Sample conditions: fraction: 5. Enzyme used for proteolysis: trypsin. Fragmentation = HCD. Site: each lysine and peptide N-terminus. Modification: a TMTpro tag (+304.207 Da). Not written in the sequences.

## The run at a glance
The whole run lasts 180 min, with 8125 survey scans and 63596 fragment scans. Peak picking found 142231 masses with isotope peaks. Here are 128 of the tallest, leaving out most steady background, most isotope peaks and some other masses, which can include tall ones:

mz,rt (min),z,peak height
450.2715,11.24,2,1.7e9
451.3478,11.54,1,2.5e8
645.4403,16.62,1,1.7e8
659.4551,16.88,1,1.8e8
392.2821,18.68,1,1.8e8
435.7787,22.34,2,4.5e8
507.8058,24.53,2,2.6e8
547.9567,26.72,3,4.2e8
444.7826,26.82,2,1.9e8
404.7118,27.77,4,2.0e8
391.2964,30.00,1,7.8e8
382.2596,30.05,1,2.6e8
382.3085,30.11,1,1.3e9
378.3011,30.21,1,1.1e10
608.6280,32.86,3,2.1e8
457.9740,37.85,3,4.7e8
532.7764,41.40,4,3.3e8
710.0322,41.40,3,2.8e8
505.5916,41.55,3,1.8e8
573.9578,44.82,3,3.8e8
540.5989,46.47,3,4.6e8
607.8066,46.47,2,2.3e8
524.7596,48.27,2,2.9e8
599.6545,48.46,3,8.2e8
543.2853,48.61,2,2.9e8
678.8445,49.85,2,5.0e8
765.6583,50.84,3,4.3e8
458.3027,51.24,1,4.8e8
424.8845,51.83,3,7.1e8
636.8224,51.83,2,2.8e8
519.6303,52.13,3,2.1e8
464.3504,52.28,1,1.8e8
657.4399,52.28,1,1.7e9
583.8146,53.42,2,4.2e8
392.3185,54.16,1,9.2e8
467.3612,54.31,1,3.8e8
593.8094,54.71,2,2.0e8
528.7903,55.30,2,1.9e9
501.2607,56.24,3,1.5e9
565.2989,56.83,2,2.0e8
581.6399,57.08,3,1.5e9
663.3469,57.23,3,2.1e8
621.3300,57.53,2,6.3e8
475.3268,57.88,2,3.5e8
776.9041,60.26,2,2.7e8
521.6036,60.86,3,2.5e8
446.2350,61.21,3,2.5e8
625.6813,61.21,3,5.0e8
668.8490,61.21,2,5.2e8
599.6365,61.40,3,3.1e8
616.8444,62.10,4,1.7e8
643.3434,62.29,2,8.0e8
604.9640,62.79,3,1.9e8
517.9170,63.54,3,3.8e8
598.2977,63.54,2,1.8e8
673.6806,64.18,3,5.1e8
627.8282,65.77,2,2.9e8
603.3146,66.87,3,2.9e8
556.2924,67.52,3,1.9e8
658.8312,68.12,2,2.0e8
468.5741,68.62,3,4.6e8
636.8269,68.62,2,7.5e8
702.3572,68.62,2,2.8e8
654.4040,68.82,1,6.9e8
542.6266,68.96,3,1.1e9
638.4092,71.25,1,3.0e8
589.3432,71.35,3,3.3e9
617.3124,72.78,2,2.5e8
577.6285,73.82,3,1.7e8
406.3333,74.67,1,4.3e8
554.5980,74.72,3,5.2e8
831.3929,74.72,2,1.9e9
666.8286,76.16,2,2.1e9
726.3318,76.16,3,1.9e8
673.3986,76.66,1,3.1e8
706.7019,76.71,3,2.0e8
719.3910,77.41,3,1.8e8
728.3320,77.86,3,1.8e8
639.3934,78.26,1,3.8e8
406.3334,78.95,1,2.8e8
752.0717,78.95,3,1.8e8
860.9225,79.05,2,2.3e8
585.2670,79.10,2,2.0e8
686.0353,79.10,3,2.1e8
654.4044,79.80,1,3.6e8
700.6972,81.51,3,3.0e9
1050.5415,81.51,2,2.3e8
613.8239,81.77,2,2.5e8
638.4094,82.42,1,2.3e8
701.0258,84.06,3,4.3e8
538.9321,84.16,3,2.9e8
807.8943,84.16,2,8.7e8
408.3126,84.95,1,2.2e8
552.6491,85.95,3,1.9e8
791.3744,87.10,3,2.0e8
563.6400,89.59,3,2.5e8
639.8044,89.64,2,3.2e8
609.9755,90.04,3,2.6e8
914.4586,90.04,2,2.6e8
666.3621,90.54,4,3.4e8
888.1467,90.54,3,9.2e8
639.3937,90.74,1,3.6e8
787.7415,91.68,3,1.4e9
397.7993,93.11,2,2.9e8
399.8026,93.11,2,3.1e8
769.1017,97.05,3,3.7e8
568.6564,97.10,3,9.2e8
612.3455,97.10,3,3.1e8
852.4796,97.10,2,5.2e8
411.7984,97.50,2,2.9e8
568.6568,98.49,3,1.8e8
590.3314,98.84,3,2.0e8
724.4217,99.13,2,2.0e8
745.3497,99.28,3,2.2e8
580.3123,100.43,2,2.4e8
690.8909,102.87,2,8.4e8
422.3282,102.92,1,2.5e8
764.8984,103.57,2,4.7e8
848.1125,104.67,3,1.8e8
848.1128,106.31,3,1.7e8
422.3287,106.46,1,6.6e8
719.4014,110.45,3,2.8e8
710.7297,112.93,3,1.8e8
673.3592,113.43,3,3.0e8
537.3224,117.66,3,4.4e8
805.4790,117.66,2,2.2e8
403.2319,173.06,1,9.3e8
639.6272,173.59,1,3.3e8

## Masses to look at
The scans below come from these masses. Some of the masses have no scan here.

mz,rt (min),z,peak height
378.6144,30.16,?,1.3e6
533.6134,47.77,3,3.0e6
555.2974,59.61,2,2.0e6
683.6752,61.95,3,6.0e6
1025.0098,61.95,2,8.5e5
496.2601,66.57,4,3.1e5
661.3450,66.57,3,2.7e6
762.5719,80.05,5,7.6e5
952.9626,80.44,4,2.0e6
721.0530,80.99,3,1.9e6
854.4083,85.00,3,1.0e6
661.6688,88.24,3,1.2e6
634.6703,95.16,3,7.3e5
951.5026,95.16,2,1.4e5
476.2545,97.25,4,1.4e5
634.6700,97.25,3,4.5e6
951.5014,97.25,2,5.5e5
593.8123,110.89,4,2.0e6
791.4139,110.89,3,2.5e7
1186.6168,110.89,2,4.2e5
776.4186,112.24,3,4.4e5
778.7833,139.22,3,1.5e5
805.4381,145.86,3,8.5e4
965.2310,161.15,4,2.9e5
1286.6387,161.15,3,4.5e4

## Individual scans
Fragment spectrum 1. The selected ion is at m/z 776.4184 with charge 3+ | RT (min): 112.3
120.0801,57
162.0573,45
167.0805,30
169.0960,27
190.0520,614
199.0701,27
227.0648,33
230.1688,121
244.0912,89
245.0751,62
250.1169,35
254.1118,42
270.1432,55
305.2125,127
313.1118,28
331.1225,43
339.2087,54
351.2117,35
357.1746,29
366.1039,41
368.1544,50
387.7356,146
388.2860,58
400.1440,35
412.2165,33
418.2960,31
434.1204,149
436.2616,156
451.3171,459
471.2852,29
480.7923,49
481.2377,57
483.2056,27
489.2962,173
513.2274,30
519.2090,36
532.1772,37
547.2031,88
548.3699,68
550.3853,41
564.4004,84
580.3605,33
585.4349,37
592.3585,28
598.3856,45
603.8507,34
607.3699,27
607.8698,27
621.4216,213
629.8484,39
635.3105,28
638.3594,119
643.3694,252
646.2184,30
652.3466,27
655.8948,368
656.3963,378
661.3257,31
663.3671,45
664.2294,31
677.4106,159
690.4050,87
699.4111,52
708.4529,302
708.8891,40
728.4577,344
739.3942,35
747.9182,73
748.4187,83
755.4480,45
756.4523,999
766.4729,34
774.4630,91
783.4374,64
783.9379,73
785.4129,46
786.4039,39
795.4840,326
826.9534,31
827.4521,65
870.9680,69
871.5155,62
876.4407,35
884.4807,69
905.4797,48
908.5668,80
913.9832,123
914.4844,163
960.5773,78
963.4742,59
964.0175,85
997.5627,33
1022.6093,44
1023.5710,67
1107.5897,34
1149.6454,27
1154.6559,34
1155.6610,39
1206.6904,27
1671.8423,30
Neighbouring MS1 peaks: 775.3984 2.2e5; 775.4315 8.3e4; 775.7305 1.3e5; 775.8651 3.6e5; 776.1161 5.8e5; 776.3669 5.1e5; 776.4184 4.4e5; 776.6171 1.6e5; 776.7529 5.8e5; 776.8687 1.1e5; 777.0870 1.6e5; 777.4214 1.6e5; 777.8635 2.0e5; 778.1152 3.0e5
Best candidate: VSM(+15.99)FVLGTGDEPPPEK, probability 0.99
Peak annotations:
y1 +K	451.3171
y2 +E	580.3605
y3 +P	677.4106
y3++	339.2087
y4 +P	774.4630
y4++	387.7356
y5 +P	871.5155
y5++	436.2616
b4	785.4129
b5 +V	884.4807
b6 +L	997.5627
y4-H2O	756.4523
internal GTGD	331.1225
F immonium	120.0801
whole tag	305.2125

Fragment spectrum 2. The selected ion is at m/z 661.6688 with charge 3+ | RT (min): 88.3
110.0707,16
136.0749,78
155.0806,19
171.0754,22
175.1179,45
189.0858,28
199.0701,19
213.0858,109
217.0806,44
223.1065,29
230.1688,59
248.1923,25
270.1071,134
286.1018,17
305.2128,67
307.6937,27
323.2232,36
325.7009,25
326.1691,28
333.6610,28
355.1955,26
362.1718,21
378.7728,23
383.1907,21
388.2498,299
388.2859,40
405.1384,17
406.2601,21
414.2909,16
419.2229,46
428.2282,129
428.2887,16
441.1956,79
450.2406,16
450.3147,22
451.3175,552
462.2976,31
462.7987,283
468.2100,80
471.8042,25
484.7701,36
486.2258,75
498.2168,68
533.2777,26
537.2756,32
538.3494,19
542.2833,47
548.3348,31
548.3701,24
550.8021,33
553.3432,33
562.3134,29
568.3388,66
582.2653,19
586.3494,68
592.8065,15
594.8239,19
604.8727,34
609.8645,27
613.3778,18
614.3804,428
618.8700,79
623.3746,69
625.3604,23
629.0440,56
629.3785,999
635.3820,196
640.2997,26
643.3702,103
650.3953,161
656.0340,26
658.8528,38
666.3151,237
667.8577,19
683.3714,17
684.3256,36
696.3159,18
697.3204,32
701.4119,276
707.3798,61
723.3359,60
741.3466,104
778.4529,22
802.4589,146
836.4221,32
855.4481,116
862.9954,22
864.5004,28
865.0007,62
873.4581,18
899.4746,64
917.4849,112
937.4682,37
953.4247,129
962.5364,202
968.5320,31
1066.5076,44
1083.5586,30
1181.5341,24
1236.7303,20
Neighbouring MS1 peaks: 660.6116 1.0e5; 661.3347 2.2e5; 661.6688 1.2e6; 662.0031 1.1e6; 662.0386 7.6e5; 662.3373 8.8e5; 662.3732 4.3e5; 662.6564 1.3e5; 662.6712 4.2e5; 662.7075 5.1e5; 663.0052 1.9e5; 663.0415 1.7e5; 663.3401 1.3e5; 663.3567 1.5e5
Best candidate: T(+79.97)PTGPDLDTSYK, probability 0.99
Peak annotations:
y1 +K	451.3175
y2 +Y	614.3804
y2++	307.6937
y3 +S	701.4119
y4 +T	802.4589
y5 +D	917.4849
b1 +T(+79.97)	486.2258
b3 +PT	684.3256
b4 +G	741.3466
b6 +PD	953.4247
b7 +L	1066.5076
b8 +D	1181.5341
y5-H2O	899.4746
y5-H2O++	450.2406
b3-H3PO4	586.3494
b3-H2O	666.3151
b4-H3PO4	643.3702
b4-H2O	723.3359
b6-H3PO4	855.4481
b7-H3PO4	968.5320
b8-H3PO4	1083.5586
internal GPD	270.1071
internal PDL	326.1691
internal GPDL	383.1907
internal PDLD	441.1956
internal PTGPD	468.2100
Y immonium	136.0749
whole tag	305.2128

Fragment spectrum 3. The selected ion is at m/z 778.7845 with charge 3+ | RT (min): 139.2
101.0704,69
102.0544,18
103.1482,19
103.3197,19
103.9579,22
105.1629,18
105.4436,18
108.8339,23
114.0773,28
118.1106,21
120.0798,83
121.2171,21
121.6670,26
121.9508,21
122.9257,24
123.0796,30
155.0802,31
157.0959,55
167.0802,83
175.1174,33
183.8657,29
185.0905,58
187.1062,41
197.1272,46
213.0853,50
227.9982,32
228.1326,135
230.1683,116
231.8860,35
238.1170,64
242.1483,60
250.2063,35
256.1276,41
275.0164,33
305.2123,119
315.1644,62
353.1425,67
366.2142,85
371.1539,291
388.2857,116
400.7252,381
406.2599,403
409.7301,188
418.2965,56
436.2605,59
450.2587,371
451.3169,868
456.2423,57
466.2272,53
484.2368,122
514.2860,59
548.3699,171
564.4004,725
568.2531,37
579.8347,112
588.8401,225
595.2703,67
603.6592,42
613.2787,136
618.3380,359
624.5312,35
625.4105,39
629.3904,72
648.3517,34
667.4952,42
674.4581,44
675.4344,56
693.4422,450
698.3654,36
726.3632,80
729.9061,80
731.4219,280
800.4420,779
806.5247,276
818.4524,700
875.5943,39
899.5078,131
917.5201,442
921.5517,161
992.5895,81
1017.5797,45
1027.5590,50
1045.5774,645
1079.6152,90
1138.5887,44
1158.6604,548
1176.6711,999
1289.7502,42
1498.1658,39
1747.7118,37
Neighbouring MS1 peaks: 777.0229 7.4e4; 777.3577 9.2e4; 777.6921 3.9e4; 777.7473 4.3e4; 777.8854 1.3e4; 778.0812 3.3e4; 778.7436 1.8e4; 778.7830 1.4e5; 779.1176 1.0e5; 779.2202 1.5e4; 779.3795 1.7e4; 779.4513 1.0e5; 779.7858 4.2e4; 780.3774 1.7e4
Best candidate: TPDLSVQLPSADLELK, probability 0.99
Peak annotations:
y1 +K	451.3169
y2 +L	564.4004
y3 +E	693.4422
y4 +L	806.5247
y5 +D	921.5517
y6 +A	992.5895
y7 +S	1079.6152
y8 +P	1176.6711
y8++	588.8401
y9 +L	1289.7502
b1 +T	406.2599
b3 +PD	618.3380
b4 +L	731.4219
b5 +S	818.4524
b6 +V	917.5201
b7 +Q	1045.5774
b8 +L	1158.6604
y3-H2O	675.4344
y8-H2O++	579.8347
b5-H2O	800.4420
b6-H2O	899.5078
b7-H2O	1027.5590
a7	1017.5797
internal PS-CO	157.0959
internal PS-H2O	167.0802
internal PS	185.0905
internal SV	187.1062
internal PD	213.0853
internal VQ	228.1326
internal PSA-H2O	238.1170
internal QL	242.1483
internal PSA	256.1276
internal SVQ	315.1644
internal PSAD	371.1539
internal PSADL	484.2368
internal PSADLE	613.2787
Q immonium	101.0704
E immonium	102.0544
whole tag	305.2123

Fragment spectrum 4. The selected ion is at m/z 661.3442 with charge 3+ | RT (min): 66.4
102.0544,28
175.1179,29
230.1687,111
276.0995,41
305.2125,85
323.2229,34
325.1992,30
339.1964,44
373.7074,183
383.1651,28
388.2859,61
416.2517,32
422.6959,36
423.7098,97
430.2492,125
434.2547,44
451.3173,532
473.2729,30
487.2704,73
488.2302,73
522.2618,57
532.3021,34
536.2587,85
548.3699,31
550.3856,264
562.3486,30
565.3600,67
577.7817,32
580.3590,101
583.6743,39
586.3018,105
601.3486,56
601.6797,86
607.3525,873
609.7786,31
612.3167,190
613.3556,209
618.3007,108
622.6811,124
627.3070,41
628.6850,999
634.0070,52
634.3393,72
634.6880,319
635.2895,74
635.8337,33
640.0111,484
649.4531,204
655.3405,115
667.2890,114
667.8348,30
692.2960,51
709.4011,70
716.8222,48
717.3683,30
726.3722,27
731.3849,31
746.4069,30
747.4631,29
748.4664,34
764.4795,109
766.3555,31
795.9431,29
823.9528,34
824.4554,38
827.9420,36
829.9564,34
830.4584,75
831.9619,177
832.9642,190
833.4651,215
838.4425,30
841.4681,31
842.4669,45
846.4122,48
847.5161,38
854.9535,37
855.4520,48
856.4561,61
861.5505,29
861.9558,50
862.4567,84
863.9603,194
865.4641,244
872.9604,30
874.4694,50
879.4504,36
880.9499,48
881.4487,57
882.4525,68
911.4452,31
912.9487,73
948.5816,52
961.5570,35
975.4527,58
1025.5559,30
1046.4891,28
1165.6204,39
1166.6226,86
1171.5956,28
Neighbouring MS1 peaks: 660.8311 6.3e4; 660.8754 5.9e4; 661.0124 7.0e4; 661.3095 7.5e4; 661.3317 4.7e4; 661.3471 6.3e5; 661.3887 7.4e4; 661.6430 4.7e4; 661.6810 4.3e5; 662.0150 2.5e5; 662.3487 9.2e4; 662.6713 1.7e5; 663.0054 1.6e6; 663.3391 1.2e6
Best candidate: SRES(+79.97)LNM(+15.99)DVVK, probability 0.95
Peak annotations:
y1 +K	451.3173
y2 +V	550.3856
y3 +V	649.4531
y4 +D	764.4795
y6 +NM(+15.99)	1025.5559
b3++ +SRE	339.1964
b4++ +S(+79.97)	422.6959
b6++ +LN	536.2587
b7++ +M(+15.99)	609.7786
b8++ +D	667.2890
b9++ +V	716.8222
b10++ +V	766.3555
y5-CH4SO	847.5161
y6-CH4SO	961.5570
b4-H3PO4	746.4069
b4-H3PO4++	373.7074
b5-H3PO4++	430.2492
b6-H3PO4++	487.2704
b8-H3PO4++	618.3007
b9-H3PO4++	667.8348
b10-H3PO4++	717.3683
precursor-H3PO4+++	628.6850
precursor-CH4SO+++	640.0111
precursor-H2O+++	655.3405
E immonium	102.0544
whole tag	305.2125

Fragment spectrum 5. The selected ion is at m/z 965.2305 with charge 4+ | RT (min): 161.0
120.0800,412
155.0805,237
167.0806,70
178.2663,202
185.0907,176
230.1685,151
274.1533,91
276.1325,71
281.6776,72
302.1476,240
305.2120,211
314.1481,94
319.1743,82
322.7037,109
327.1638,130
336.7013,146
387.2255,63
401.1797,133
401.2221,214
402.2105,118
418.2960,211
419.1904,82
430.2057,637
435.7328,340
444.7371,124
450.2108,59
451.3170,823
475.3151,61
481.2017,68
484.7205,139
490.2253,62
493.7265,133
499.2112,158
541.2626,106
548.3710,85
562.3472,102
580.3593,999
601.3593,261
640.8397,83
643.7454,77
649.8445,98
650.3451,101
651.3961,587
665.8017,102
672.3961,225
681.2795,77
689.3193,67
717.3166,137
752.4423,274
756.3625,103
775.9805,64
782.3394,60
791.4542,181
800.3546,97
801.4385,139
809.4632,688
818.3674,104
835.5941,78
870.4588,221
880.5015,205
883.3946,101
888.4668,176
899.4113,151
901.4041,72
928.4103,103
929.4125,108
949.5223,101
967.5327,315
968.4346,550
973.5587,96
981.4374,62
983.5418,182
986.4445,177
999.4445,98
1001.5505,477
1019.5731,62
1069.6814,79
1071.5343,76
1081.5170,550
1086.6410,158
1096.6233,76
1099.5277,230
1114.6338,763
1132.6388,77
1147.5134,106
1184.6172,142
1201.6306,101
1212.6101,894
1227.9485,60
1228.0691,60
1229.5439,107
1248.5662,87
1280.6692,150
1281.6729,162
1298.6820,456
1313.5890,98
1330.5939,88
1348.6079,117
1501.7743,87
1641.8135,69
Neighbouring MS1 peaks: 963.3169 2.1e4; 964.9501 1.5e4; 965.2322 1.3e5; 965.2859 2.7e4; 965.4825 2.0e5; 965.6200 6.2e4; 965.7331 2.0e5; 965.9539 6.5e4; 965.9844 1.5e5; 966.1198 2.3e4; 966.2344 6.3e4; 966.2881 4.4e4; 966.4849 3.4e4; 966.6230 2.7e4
Best candidate: LGGS(+79.97)AESLIPGFQPTQGDAFTTPSFSAGTAEK, probability 0.95
Peak annotations:
y1 +K	451.3170
y2 +E	580.3593
y3 +A	651.3961
y4 +T	752.4423
y5 +G	809.4632
y6 +A	880.5015
y7 +S	967.5327
y9 +SF	1201.6306
y10 +P	1298.6820
y10++	649.8445
b1 +L	418.2960
b2 +G	475.3151
b6	899.4113
b7 +S	986.4445
b8 +L	1099.5277
b9 +I	1212.6101
b13	1641.8135
y2-H2O	562.3472
y2-H2O++	281.6776
y5-H2O	791.4542
y7-H2O	949.5223
y10-H2O	1280.6692
y10-H2O++	640.8397
b4-H3PO4	601.3593
b5-H3PO4	672.3961
b6-H3PO4	801.4385
b7-H3PO4	888.4668
b7-H2O	968.4346
b8-H3PO4	1001.5505
b8-H2O	1081.5170
b9-H3PO4	1114.6338
a8	1071.5343
a9	1184.6172
internal PG	155.0805
internal PS-H2O	167.0806
internal PS	185.0907
internal FQ	276.1325
internal PGF	302.1476
internal QPT	327.1638
internal PSFS	419.1904
internal PGFQ	430.2057
internal PSFSA	490.2253
internal PTQGD	499.2112
F immonium	120.0800
whole tag	305.2120
y10++ iso1	650.3451
y10-H2O iso1	1281.6729

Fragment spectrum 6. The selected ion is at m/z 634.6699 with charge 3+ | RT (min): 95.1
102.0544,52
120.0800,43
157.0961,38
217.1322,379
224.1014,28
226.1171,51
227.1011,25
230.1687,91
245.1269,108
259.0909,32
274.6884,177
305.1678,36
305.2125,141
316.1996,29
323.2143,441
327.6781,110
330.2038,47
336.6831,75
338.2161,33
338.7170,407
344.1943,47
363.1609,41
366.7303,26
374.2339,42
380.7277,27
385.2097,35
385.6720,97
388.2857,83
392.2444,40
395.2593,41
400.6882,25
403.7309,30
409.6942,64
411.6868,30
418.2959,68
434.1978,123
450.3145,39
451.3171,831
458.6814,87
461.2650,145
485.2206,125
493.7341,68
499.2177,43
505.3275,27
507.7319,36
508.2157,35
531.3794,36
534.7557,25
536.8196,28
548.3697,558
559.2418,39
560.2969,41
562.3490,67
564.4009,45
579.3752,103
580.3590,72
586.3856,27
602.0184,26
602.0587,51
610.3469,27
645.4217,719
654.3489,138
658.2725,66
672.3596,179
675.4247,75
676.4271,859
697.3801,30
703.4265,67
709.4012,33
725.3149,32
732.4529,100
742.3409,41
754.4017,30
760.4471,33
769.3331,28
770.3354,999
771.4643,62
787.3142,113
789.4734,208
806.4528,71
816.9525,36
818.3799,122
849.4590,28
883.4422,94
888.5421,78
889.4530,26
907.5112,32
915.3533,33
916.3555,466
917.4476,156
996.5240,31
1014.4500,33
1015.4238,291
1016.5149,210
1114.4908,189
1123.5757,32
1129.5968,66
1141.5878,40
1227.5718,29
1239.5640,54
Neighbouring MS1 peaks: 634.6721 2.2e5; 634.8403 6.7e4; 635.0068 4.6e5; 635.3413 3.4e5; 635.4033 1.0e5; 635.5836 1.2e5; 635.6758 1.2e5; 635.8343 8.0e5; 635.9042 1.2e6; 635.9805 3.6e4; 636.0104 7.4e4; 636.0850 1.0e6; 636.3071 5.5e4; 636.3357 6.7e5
Best candidate: SS(+79.97)PNPFVGSPPK, probability 0.98
Peak annotations:
y1 +K	451.3171
y2 +P	548.3697
y2++	274.6884
y3 +P	645.4217
y3++	323.2143
y4 +S	732.4529
y4++	366.7303
y5 +G	789.4734
y6 +V	888.5421
b1 +S	392.2444
b2 +S(+79.97)	559.2418
b4 +PN	770.3354
b6 +PF	1014.4500
y5-H2O	771.4643
b2-H3PO4	461.2650
b4-H3PO4	672.3596
b9-H2O	1239.5640
a4	742.3409
internal VG	157.0961
internal PF-CO	217.1322
internal PF	245.1269
internal PFV	344.1943
F immonium	120.0800
whole tag	305.2125

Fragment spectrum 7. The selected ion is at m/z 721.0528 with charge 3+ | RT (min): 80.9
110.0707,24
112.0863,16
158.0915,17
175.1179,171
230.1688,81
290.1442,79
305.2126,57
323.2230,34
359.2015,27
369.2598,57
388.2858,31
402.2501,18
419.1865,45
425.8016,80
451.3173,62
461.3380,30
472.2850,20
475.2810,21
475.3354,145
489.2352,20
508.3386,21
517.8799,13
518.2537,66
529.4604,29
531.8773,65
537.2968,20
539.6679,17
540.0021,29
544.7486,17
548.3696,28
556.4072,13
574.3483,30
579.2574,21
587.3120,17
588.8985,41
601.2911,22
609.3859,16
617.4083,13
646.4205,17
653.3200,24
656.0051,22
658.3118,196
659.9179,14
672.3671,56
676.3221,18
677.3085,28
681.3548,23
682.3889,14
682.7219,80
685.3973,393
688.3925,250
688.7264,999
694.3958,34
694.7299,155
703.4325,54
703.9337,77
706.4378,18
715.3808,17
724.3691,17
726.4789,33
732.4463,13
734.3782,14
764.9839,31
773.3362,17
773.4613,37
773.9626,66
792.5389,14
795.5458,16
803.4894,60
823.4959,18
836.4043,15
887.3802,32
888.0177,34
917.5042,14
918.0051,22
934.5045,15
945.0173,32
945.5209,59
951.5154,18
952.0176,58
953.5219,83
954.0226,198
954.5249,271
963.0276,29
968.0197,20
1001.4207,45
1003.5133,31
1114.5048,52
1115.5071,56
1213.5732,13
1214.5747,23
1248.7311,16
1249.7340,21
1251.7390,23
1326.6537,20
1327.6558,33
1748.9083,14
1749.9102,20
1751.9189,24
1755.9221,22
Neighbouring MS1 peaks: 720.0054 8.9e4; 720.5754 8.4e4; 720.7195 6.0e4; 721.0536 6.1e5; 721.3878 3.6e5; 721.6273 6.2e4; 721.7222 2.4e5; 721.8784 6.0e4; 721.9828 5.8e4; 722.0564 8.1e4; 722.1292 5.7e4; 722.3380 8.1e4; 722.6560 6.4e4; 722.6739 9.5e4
Best candidate: KLVINGGN(+0.98)GT(+79.97)VEDR, probability 0.90
Peak annotations:
y1 +R	175.1179
y2 +D	290.1442
y3 +E	419.1865
y4 +V	518.2537
b1++ +K	369.2598
b2++ +L	425.8016
b3++ +V	475.3354
b4++ +I	531.8773
b5++ +N	588.8985
b6++ +G	617.4083
b8++ +GN(+0.98)	703.4325
y1-NH3	158.0915
y5-H3PO4	601.2911
y6-H3PO4	658.3118
y7-H3PO4	773.3362
y9-H3PO4	887.3802
y10-H3PO4	1001.4207
y11-H3PO4	1114.5048
y12-H3PO4	1213.5732
y13-H3PO4	1326.6537
b10-H3PO4++	773.4613
precursor-H3PO4+++	688.3925
precursor-NH3+++	715.3808
R-NH3 immonium	112.0863
whole tag	305.2126
b8++ iso1	703.9337
b10-H3PO4++ iso1	773.9626
y11-H3PO4 iso1	1115.5071

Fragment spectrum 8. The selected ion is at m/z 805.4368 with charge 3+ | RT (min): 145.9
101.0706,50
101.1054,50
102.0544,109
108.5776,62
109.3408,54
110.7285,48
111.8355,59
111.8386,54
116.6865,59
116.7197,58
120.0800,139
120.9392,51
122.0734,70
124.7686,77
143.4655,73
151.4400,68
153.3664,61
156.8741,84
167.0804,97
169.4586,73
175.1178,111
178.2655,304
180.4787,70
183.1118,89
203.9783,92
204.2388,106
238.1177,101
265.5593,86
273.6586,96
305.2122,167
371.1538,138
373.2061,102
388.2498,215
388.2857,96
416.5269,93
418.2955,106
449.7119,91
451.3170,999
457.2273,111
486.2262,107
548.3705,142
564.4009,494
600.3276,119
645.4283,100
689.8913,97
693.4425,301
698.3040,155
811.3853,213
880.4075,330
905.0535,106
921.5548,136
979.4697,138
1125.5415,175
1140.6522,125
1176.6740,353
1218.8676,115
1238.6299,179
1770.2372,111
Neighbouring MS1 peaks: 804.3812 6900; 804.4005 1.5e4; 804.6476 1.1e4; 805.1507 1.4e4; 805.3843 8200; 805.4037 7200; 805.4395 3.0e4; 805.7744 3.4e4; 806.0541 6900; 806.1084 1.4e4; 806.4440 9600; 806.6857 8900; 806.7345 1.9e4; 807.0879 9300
Compared with scan 3, this peptide measures about 79.96 Da heavier. Shared peaks include that scan's y1, y2, y3, y5 and y8. Moved by the same mass: that scan's b1 to 486.2262, b3 to 698.3040, b4 to 811.3853, b7 to 1125.5415, b8 to 1238.6299.
Best candidate: T(+79.97)PDLSVQLPSADLELK, probability 0.99
Peak annotations:
y1 +K	451.3170
y2 +L	564.4009
y3 +E	693.4425
y5 +DL	921.5548
y8 +PSA	1176.6740
b1 +T(+79.97)	486.2262
b3 +PD	698.3040
b4 +L	811.3853
b7 +SVQ	1125.5415
b8 +L	1238.6299
b3-H3PO4	600.3276
b5-H2O	880.4075
b6-H2O	979.4697
b8-H3PO4	1140.6522
internal PSAD	371.1538
Q immonium	101.0706
E immonium	102.0544
whole tag	305.2122

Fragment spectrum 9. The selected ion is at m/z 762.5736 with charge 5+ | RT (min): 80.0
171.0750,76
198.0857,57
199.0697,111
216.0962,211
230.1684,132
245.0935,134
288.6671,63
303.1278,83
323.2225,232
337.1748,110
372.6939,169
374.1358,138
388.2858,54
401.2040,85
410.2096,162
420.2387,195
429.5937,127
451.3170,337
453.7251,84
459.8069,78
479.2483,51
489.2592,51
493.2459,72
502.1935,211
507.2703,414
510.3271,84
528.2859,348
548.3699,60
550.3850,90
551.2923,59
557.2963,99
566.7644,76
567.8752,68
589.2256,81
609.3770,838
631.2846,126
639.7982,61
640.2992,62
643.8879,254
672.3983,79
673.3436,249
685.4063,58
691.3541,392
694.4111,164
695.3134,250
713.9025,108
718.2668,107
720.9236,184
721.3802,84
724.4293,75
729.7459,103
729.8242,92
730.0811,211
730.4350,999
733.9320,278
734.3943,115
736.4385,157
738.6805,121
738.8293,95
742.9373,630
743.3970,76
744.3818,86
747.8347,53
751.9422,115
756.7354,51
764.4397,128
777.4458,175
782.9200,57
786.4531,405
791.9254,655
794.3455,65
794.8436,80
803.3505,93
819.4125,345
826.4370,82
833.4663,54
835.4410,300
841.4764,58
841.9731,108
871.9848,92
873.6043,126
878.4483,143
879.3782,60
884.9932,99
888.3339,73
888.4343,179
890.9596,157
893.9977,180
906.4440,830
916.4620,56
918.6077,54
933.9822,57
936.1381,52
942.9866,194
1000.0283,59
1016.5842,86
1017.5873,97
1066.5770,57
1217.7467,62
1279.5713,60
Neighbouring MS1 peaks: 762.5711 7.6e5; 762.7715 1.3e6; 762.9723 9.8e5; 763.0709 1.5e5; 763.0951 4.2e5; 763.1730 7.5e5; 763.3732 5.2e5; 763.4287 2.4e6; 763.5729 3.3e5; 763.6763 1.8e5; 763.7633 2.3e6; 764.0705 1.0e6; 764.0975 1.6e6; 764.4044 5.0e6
Best candidate: DSPSAGSPM(+15.99)EQSESTLSQSPTS(+79.97)PTTRPTLK, probability 0.98
Peak annotations:
y1 +K	451.3170
y5	918.6077
y5++	459.8069
y6++ +T	510.3271
y8 +PT	1217.7467
y8++	609.3770
y10++ +TS(+79.97)	743.3970
y11++ +P	791.9254
y11+++	528.2859
y12++ +S	835.4410
y12+++	557.2963
y14++ +SQ	942.9866
b1 +D	420.2387
b2 +S	507.2703
b4 +PS	691.3541
b6 +AG	819.4125
b7 +S	906.4440
b10 +PM(+15.99)E	1279.5713
y9-H3PO4++	643.8879
y10-H3PO4++	694.4111
y10-H2O++	734.3943
y11-H3PO4++	742.9373
y11-H2O++	782.9200
y12-H3PO4++	786.4531
y12-H2O++	826.4370
y13-NH3++	890.9596
y14-H3PO4++	893.9977
y14-H2O++	933.9822
b2-H2O	489.2592
b4-H2O	673.3436
b5-H2O	744.3818
b7-H2O	888.4343
a7	878.4483
internal QS-H2O	198.0857
internal QS	216.0962
internal PM(+15.99)	245.0935
internal SQS	303.1278
internal PM(+15.99)E	374.1358
internal PM(+15.99)EQ	502.1935
internal PM(+15.99)EQS	589.2256
internal PM(+15.99)EQSE	718.2668

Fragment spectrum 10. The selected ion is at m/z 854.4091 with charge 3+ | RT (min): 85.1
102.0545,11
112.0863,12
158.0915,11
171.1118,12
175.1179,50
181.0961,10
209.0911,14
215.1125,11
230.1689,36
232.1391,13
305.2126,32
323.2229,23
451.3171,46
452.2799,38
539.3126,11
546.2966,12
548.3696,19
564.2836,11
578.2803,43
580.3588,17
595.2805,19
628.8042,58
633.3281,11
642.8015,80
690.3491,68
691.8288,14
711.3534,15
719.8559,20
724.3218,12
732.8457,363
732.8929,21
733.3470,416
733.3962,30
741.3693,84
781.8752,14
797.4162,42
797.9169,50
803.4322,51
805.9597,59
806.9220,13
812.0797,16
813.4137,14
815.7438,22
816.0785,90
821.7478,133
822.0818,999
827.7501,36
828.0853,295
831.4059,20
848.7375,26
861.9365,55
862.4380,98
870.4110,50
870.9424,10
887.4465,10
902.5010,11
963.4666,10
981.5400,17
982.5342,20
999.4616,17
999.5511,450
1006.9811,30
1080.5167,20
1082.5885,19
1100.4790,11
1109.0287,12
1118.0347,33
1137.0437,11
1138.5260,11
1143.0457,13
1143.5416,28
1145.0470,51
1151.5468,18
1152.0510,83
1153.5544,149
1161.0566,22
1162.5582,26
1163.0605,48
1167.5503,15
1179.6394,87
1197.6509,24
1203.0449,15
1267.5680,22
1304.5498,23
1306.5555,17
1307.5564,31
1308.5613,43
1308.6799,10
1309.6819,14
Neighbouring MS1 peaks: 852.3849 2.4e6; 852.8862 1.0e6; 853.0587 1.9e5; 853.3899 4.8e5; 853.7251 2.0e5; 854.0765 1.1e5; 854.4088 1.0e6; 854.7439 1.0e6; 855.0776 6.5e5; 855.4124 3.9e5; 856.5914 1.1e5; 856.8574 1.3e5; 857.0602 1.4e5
Best candidate: FSSDEEREPT(+79.97)PVLGSGASVGR, probability 0.99
Peak annotations:
y1 +R	175.1179
y2 +G	232.1391
y6	546.2966
y7 +S	633.3281
y8 +G	690.3491
y9 +L	803.4322
y10 +V	902.5010
y11 +P	999.5511
b1 +F	452.2799
b2 +S	539.3126
b4 +SD	741.3693
b5 +E	870.4110
b6 +E	999.4616
b7++ +R	578.2803
b8++ +E	642.8015
y1-NH3	158.0915
y2-NH3	215.1125
y11-H2O	981.5400
y11-NH3	982.5342
y12-H3PO4	1082.5885
y12-H2O	1162.5582
y13-H3PO4	1179.6394
y14-H3PO4	1308.6799
y15-H3PO4++	732.8929
y16-H3PO4++	797.4162
y17-H3PO4++	861.9365
b7-NH3	1138.5260
b8-NH3	1267.5680
b10-H3PO4++	732.8457
b13-H3PO4++	887.4465
precursor-H3PO4+++	821.7478
precursor-NH3+++	848.7375
E immonium	102.0545
R-NH3 immonium	112.0863
whole tag	305.2126
b10-H3PO4++ iso1	733.3470
y15-H3PO4++ iso1	733.3962
y16-H3PO4++ iso1	797.9169
y17-H3PO4++ iso1	862.4380
y14-H3PO4 iso1	1309.6819

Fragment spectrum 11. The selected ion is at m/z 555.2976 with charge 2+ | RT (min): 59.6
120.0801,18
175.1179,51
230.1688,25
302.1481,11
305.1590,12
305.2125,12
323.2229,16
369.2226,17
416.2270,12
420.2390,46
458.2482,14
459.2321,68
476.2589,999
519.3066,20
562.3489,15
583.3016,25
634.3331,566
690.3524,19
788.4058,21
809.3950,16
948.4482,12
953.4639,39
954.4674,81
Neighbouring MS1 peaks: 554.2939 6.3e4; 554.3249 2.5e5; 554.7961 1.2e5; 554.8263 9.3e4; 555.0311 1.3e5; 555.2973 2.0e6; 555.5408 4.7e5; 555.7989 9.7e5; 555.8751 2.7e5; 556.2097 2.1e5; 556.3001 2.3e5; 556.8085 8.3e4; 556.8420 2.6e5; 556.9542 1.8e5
Best candidate: DVDPGFR, probability 0.90
Peak annotations:
y1 +R	175.1179
y4 +PGF	476.2589
y6 +VD	690.3524
b1 +D	420.2390
b2 +V	519.3066
b3 +D	634.3331
b5 +PG	788.4058
y2-NH3	305.1590
y4-H2O	458.2482
y4-NH3	459.2321
internal PGF	302.1481
F immonium	120.0801
whole tag	305.2125

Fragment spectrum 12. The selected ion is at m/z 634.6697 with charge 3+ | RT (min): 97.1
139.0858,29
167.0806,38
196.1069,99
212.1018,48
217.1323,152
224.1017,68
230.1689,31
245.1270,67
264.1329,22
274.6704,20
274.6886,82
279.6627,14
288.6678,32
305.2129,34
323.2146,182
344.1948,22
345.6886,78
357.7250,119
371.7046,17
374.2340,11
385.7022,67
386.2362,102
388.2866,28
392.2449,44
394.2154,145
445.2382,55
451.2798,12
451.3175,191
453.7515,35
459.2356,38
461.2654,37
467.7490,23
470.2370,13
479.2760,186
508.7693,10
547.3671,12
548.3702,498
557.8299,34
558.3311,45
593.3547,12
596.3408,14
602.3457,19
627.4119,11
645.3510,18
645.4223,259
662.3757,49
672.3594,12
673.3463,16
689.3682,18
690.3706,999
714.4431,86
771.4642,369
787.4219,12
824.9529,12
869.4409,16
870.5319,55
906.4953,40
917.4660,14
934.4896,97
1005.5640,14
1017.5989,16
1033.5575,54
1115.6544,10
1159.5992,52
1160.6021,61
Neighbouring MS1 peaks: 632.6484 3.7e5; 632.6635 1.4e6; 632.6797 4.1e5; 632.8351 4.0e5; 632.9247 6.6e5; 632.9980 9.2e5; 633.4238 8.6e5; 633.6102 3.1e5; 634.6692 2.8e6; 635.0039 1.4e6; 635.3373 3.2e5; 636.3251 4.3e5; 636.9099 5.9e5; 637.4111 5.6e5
Same precursor as scan 6, but 2 min later. A modification may sit on another residue here, which would move the fragments between the two sites. The peaks in common include that scan's b1, y1, y2, y2++, y3 and y3++.
Best candidate: SSPNPFVGS(+79.97)PPK, probability 0.99
Peak annotations:
y1 +K	451.3175
y2 +P	548.3702
y2++	274.6886
y3 +P	645.4223
y3++	323.2146
y5 +GS(+79.97)	869.4409
b1 +S	392.2449
b2 +S	479.2760
b4 +PN	690.3706
b5 +P	787.4219
b6 +F	934.4896
b7 +V	1033.5575
y3-H2O	627.4119
y4-H3PO4	714.4431
y4-H3PO4++	357.7250
y5-H3PO4	771.4642
y5-H3PO4++	386.2362
y6-H3PO4	870.5319
y7-H3PO4	1017.5989
y8-H3PO4++	557.8299
b2-H2O	461.2654
b4-H2O	672.3594
b4-NH3	673.3463
b6-NH3	917.4660
b9-H3PO4	1159.5992
a2	451.2798
a4	662.3757
a6	906.4953
a7	1005.5640
internal PN	212.1018
internal PF-CO	217.1323
internal PF	245.1270
internal PFV	344.1948
whole tag	305.2129
y8-H3PO4++ iso1	558.3311
b9-H3PO4 iso1	1160.6021

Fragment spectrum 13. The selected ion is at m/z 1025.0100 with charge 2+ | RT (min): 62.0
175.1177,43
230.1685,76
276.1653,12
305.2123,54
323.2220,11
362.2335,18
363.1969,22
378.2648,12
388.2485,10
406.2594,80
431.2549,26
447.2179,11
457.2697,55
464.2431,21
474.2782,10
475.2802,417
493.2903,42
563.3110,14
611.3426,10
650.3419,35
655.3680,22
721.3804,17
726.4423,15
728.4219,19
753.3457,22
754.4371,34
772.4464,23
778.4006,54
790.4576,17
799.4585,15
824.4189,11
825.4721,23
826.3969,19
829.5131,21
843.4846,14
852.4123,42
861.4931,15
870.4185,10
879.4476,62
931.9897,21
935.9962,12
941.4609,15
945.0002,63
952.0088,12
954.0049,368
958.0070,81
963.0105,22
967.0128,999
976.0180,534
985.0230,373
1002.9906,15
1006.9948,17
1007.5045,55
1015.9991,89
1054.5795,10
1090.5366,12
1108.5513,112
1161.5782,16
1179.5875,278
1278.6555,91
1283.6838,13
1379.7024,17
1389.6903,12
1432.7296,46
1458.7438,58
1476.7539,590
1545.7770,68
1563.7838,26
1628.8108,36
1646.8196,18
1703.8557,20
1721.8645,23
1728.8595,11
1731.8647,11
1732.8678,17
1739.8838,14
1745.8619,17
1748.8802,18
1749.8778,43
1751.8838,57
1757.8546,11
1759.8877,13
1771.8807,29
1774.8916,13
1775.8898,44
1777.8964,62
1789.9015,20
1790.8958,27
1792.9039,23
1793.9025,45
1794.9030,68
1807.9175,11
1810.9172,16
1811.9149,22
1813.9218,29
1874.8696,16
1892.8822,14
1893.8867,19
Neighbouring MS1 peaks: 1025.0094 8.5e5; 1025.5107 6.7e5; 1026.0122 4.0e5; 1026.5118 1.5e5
Best candidate: TS(+79.97)PTVATQTGASVTSTR, probability 0.99
Peak annotations:
y1 +R	175.1177
y2 +T	276.1653
y3 +S	363.1969
y4 +T	464.2431
y5 +V	563.3110
y6 +S	650.3419
y7 +A	721.3804
y8 +G	778.4006
y9 +T	879.4476
y10 +Q	1007.5045
y11 +T	1108.5513
y12 +A	1179.5875
y13 +V	1278.6555
y14 +T	1379.7024
y15 +P	1476.7539
b1 +T	406.2594
b5	870.4185
b6 +A	941.4609
y4-NH3	447.2179
y11-H2O	1090.5366
y12-H2O	1161.5782
y15-H2O	1458.7438
y16-H3PO4	1545.7770
b2-H3PO4	475.2802
b4-H2O	753.3457
b5-H3PO4	772.4464
b5-H2O	852.4123
b6-H3PO4	843.4846
a1	378.2648
precursor-H3PO4++	976.0180
precursor-H2O++	1015.9991
whole tag	305.2123

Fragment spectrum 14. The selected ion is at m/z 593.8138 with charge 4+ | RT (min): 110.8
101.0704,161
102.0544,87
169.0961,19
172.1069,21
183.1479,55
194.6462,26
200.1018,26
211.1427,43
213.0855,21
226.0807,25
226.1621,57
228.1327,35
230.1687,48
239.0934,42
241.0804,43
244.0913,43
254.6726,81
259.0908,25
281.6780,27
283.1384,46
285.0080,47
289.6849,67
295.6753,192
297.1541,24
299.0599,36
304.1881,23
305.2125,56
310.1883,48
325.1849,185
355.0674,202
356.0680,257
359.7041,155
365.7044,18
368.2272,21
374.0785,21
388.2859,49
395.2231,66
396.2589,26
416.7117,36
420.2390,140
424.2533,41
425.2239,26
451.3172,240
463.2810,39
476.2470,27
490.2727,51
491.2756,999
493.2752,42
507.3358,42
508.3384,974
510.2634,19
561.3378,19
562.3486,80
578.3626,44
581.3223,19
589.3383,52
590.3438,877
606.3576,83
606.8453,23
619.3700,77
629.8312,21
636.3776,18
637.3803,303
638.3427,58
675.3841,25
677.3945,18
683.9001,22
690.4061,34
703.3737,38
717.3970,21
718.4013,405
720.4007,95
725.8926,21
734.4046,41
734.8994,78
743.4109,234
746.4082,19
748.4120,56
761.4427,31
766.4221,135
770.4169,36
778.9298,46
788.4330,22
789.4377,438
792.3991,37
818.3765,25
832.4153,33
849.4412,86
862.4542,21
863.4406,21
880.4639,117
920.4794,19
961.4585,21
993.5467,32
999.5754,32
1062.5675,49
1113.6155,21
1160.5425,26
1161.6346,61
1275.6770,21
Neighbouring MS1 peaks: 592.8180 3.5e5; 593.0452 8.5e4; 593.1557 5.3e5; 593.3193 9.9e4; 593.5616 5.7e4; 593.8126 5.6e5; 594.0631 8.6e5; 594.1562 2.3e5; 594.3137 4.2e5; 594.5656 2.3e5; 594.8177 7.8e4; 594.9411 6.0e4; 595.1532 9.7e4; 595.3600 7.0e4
Best candidate: DAVQAPLNVS(+79.97)LNEEGK, probability 0.99
Peak annotations:
y1 +K	451.3172
y1++	226.1621
y2 +G	508.3384
y2++	254.6726
y3 +E	637.3803
y4 +E	766.4221
y5 +N	880.4639
y6 +L	993.5467
y7 +S(+79.97)	1160.5425
y11++	792.3991
b1 +D	420.2390
b2 +A	491.2756
b3 +V	590.3438
b4 +Q	718.4013
b5 +A	789.4377
b7 +PL	999.5754
b8 +N	1113.6155
y3-H2O	619.3700
y3-H2O++	310.1883
y4-H2O	748.4120
y5-H2O	862.4542
y5-NH3	863.4406
y7-H3PO4	1062.5675
y8-H3PO4	1161.6346
y8-H3PO4++	581.3223
y9-H3PO4	1275.6770
y9-H3PO4++	638.3427
y11-H3PO4++	743.4109
y12-H3PO4++	778.9298
a2	463.2810
a3	562.3486
a4	690.4061
a5	761.4427
internal AP	169.0961
internal QA-CO	172.1069
internal PL-CO	183.1479
internal QA	200.1018
internal PL	211.1427
internal NE-H2O	226.0807
internal VQ	228.1327
internal EE-H2O	241.0804
internal NE	244.0913
internal EE	259.0908
internal QAP	297.1541
internal PLN	325.1849
internal PLNV	424.2533
Q immonium	101.0704
E immonium	102.0544
whole tag	305.2125

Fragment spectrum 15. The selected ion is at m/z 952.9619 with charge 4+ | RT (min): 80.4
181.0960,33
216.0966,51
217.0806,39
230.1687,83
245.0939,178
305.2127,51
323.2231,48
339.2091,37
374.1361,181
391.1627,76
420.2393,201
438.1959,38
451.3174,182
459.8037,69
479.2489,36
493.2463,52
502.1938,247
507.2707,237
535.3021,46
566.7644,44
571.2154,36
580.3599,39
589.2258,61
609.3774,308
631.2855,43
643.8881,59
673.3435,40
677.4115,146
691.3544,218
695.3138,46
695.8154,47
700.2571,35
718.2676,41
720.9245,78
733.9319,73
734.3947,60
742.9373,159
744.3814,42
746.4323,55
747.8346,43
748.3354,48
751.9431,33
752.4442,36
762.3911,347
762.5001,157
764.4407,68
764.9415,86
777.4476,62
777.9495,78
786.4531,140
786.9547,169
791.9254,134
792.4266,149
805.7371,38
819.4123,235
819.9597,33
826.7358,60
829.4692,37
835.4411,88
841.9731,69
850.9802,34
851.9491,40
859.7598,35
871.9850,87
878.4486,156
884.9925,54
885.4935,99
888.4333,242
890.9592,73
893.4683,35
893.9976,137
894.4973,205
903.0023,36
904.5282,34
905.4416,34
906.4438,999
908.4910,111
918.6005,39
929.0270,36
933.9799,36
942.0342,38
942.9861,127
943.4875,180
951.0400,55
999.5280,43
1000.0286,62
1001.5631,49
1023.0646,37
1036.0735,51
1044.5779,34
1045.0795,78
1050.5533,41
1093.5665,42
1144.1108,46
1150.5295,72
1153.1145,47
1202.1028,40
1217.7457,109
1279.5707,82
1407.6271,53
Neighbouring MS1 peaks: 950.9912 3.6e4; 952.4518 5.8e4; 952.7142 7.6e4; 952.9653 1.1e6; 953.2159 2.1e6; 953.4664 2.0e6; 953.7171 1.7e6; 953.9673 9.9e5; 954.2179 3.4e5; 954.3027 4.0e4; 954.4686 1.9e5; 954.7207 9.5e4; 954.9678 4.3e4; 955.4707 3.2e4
Same neutral mass as scan 9, at another charge and at about the same time. Recurring here: scan 9's y1, y5, y5++, y8, y8++, y11++, y12++ and y14++.
Best candidate: DSPSAGSPM(+15.99)EQSESTLSQSPTS(+79.97)PTTRPTLK, probability 0.98
Peak annotations:
y1 +K	451.3174
y4 +PTL	762.5001
y5 +R	918.6005
y5++	459.8037
y8 +PTT	1217.7457
y8++	609.3774
y11++ +PTS(+79.97)	791.9254
y12++ +S	835.4411
y14++ +SQ	942.9861
y15++ +L	999.5280
y17++ +ST	1093.5665
b1 +D	420.2393
b2 +S	507.2707
b4 +PS	691.3544
b5 +A	762.3911
b6 +G	819.4123
b7 +S	906.4438
b9 +PM(+15.99)	1150.5295
b10 +E	1279.5707
b11 +Q	1407.6271
y9-H3PO4++	643.8881
y10-H2O++	734.3947
y11-H3PO4++	742.9373
y12-H3PO4++	786.4531
y13-NH3++	890.9592
y14-H3PO4++	893.9976
y14-H2O++	933.9799
y17-H3PO4++	1044.5779
b4-H2O	673.3435
b5-H2O	744.3814
b7-H2O	888.4333
a7	878.4486
internal QS	216.0966
internal SE	217.0806
internal PM(+15.99)	245.0939
internal PM(+15.99)E	374.1361
internal PM(+15.99)EQ	502.1938
internal PM(+15.99)EQS	589.2258
internal PM(+15.99)EQSE	718.2676
whole tag	305.2127
y12-H3PO4++ iso1	786.9547
y11++ iso1	792.4266
y14-H3PO4++ iso1	894.4973
y14++ iso1	943.4875
y15++ iso1	1000.0286
y17-H3PO4++ iso1	1045.0795

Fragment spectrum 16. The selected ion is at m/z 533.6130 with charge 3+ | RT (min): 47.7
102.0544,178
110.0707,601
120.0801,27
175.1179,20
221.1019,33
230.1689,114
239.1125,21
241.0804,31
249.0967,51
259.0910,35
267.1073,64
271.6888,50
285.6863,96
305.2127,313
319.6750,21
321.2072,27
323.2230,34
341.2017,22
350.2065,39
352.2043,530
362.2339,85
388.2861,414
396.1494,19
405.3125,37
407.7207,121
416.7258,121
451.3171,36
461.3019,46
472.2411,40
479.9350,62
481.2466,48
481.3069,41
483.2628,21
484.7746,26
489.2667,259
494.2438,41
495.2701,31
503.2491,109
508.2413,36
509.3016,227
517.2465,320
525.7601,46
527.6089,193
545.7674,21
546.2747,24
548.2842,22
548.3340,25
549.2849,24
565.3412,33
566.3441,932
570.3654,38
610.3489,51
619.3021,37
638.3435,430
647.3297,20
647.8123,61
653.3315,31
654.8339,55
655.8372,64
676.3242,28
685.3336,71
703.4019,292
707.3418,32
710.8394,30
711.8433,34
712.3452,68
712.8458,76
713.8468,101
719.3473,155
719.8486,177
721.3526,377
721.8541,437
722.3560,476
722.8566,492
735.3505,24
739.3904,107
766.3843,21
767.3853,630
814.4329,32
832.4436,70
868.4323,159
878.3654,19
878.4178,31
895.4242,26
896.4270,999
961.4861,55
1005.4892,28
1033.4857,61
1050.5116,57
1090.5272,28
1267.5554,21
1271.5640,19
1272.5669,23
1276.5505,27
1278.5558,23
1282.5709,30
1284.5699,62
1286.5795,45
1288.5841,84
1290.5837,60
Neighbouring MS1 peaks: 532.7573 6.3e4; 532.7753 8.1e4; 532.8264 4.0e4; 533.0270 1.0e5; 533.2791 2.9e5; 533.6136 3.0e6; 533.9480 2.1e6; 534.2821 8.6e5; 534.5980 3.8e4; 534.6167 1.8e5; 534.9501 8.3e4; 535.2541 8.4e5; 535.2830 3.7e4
Best candidate: GFEEEHKD, probability 0.99
Peak annotations:
y2 +KD	566.3441
y3 +H	703.4019
y3++	352.2043
y4 +E	832.4436
y4++	416.7258
y5 +E	961.4861
y5++	481.2466
y6 +E	1090.5272
y6++	545.7674
y7++ +F	619.3021
b1 +G	362.2339
b2 +F	509.3016
b3 +E	638.3435
b4 +E	767.3853
b5 +E	896.4270
b6 +H	1033.4857
b6++	517.2465
y2-H2O	548.3340
y4-H2O	814.4329
y4-H2O++	407.7207
y5-H2O++	472.2411
b5-H2O	878.4178
b6-H2O++	508.2413
a2	481.3069
a3	610.3489
a4	739.3904
a5	868.4323
a6	1005.4892
precursor-H2O+++	527.6089
internal EH-CO	239.1125
internal EE-H2O	241.0804
internal EH-H2O	249.0967
internal EE	259.0910
internal EH	267.1073
internal EEH	396.1494
internal HK	570.3654
E immonium	102.0544
H immonium	110.0707
F immonium	120.0801
whole tag	305.2127

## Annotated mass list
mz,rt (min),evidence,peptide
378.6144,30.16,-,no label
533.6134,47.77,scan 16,GFEEEHKD
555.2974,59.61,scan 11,DVDPGFR
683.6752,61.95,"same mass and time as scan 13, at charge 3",TS(+79.97)PTVATQTGASVTSTR
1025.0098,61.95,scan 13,TS(+79.97)PTVATQTGASVTSTR
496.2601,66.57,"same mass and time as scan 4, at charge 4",SRES(+79.97)LNM(+15.99)DVVK
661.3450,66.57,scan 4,SRES(+79.97)LNM(+15.99)DVVK
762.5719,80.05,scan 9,DSPSAGSPM(+15.99)EQSESTLSQSPTS(+79.97)PTTRPTLK
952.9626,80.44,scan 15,DSPSAGSPM(+15.99)EQSESTLSQSPTS(+79.97)PTTRPTLK
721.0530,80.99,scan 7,KLVINGGN(+0.98)GT(+79.97)VEDR
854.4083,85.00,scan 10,FSSDEEREPT(+79.97)PVLGSGASVGR
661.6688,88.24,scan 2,T(+79.97)PTGPDLDTSYK
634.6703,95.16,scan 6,SS(+79.97)PNPFVGSPPK
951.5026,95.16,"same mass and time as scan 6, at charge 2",SS(+79.97)PNPFVGSPPK
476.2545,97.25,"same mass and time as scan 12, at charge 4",SSPNPFVGS(+79.97)PPK
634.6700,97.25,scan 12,SSPNPFVGS(+79.97)PPK
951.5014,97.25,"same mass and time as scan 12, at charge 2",SSPNPFVGS(+79.97)PPK
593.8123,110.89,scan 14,DAVQAPLNVS(+79.97)LNEEGK
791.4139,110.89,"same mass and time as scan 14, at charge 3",DAVQAPLNVS(+79.97)LNEEGK
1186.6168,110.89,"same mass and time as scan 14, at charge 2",DAVQAPLNVS(+79.97)LNEEGK
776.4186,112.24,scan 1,VSM(+15.99)FVLGTGDEPPPEK
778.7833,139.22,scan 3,TPDLSVQLPSADLELK
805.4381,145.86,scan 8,T(+79.97)PDLSVQLPSADLELK
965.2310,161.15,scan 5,LGGS(+79.97)AESLIPGFQPTQGDAFTTPSFSAGTAEK
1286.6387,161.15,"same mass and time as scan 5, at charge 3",LGGS(+79.97)AESLIPGFQPTQGDAFTTPSFSAGTAEK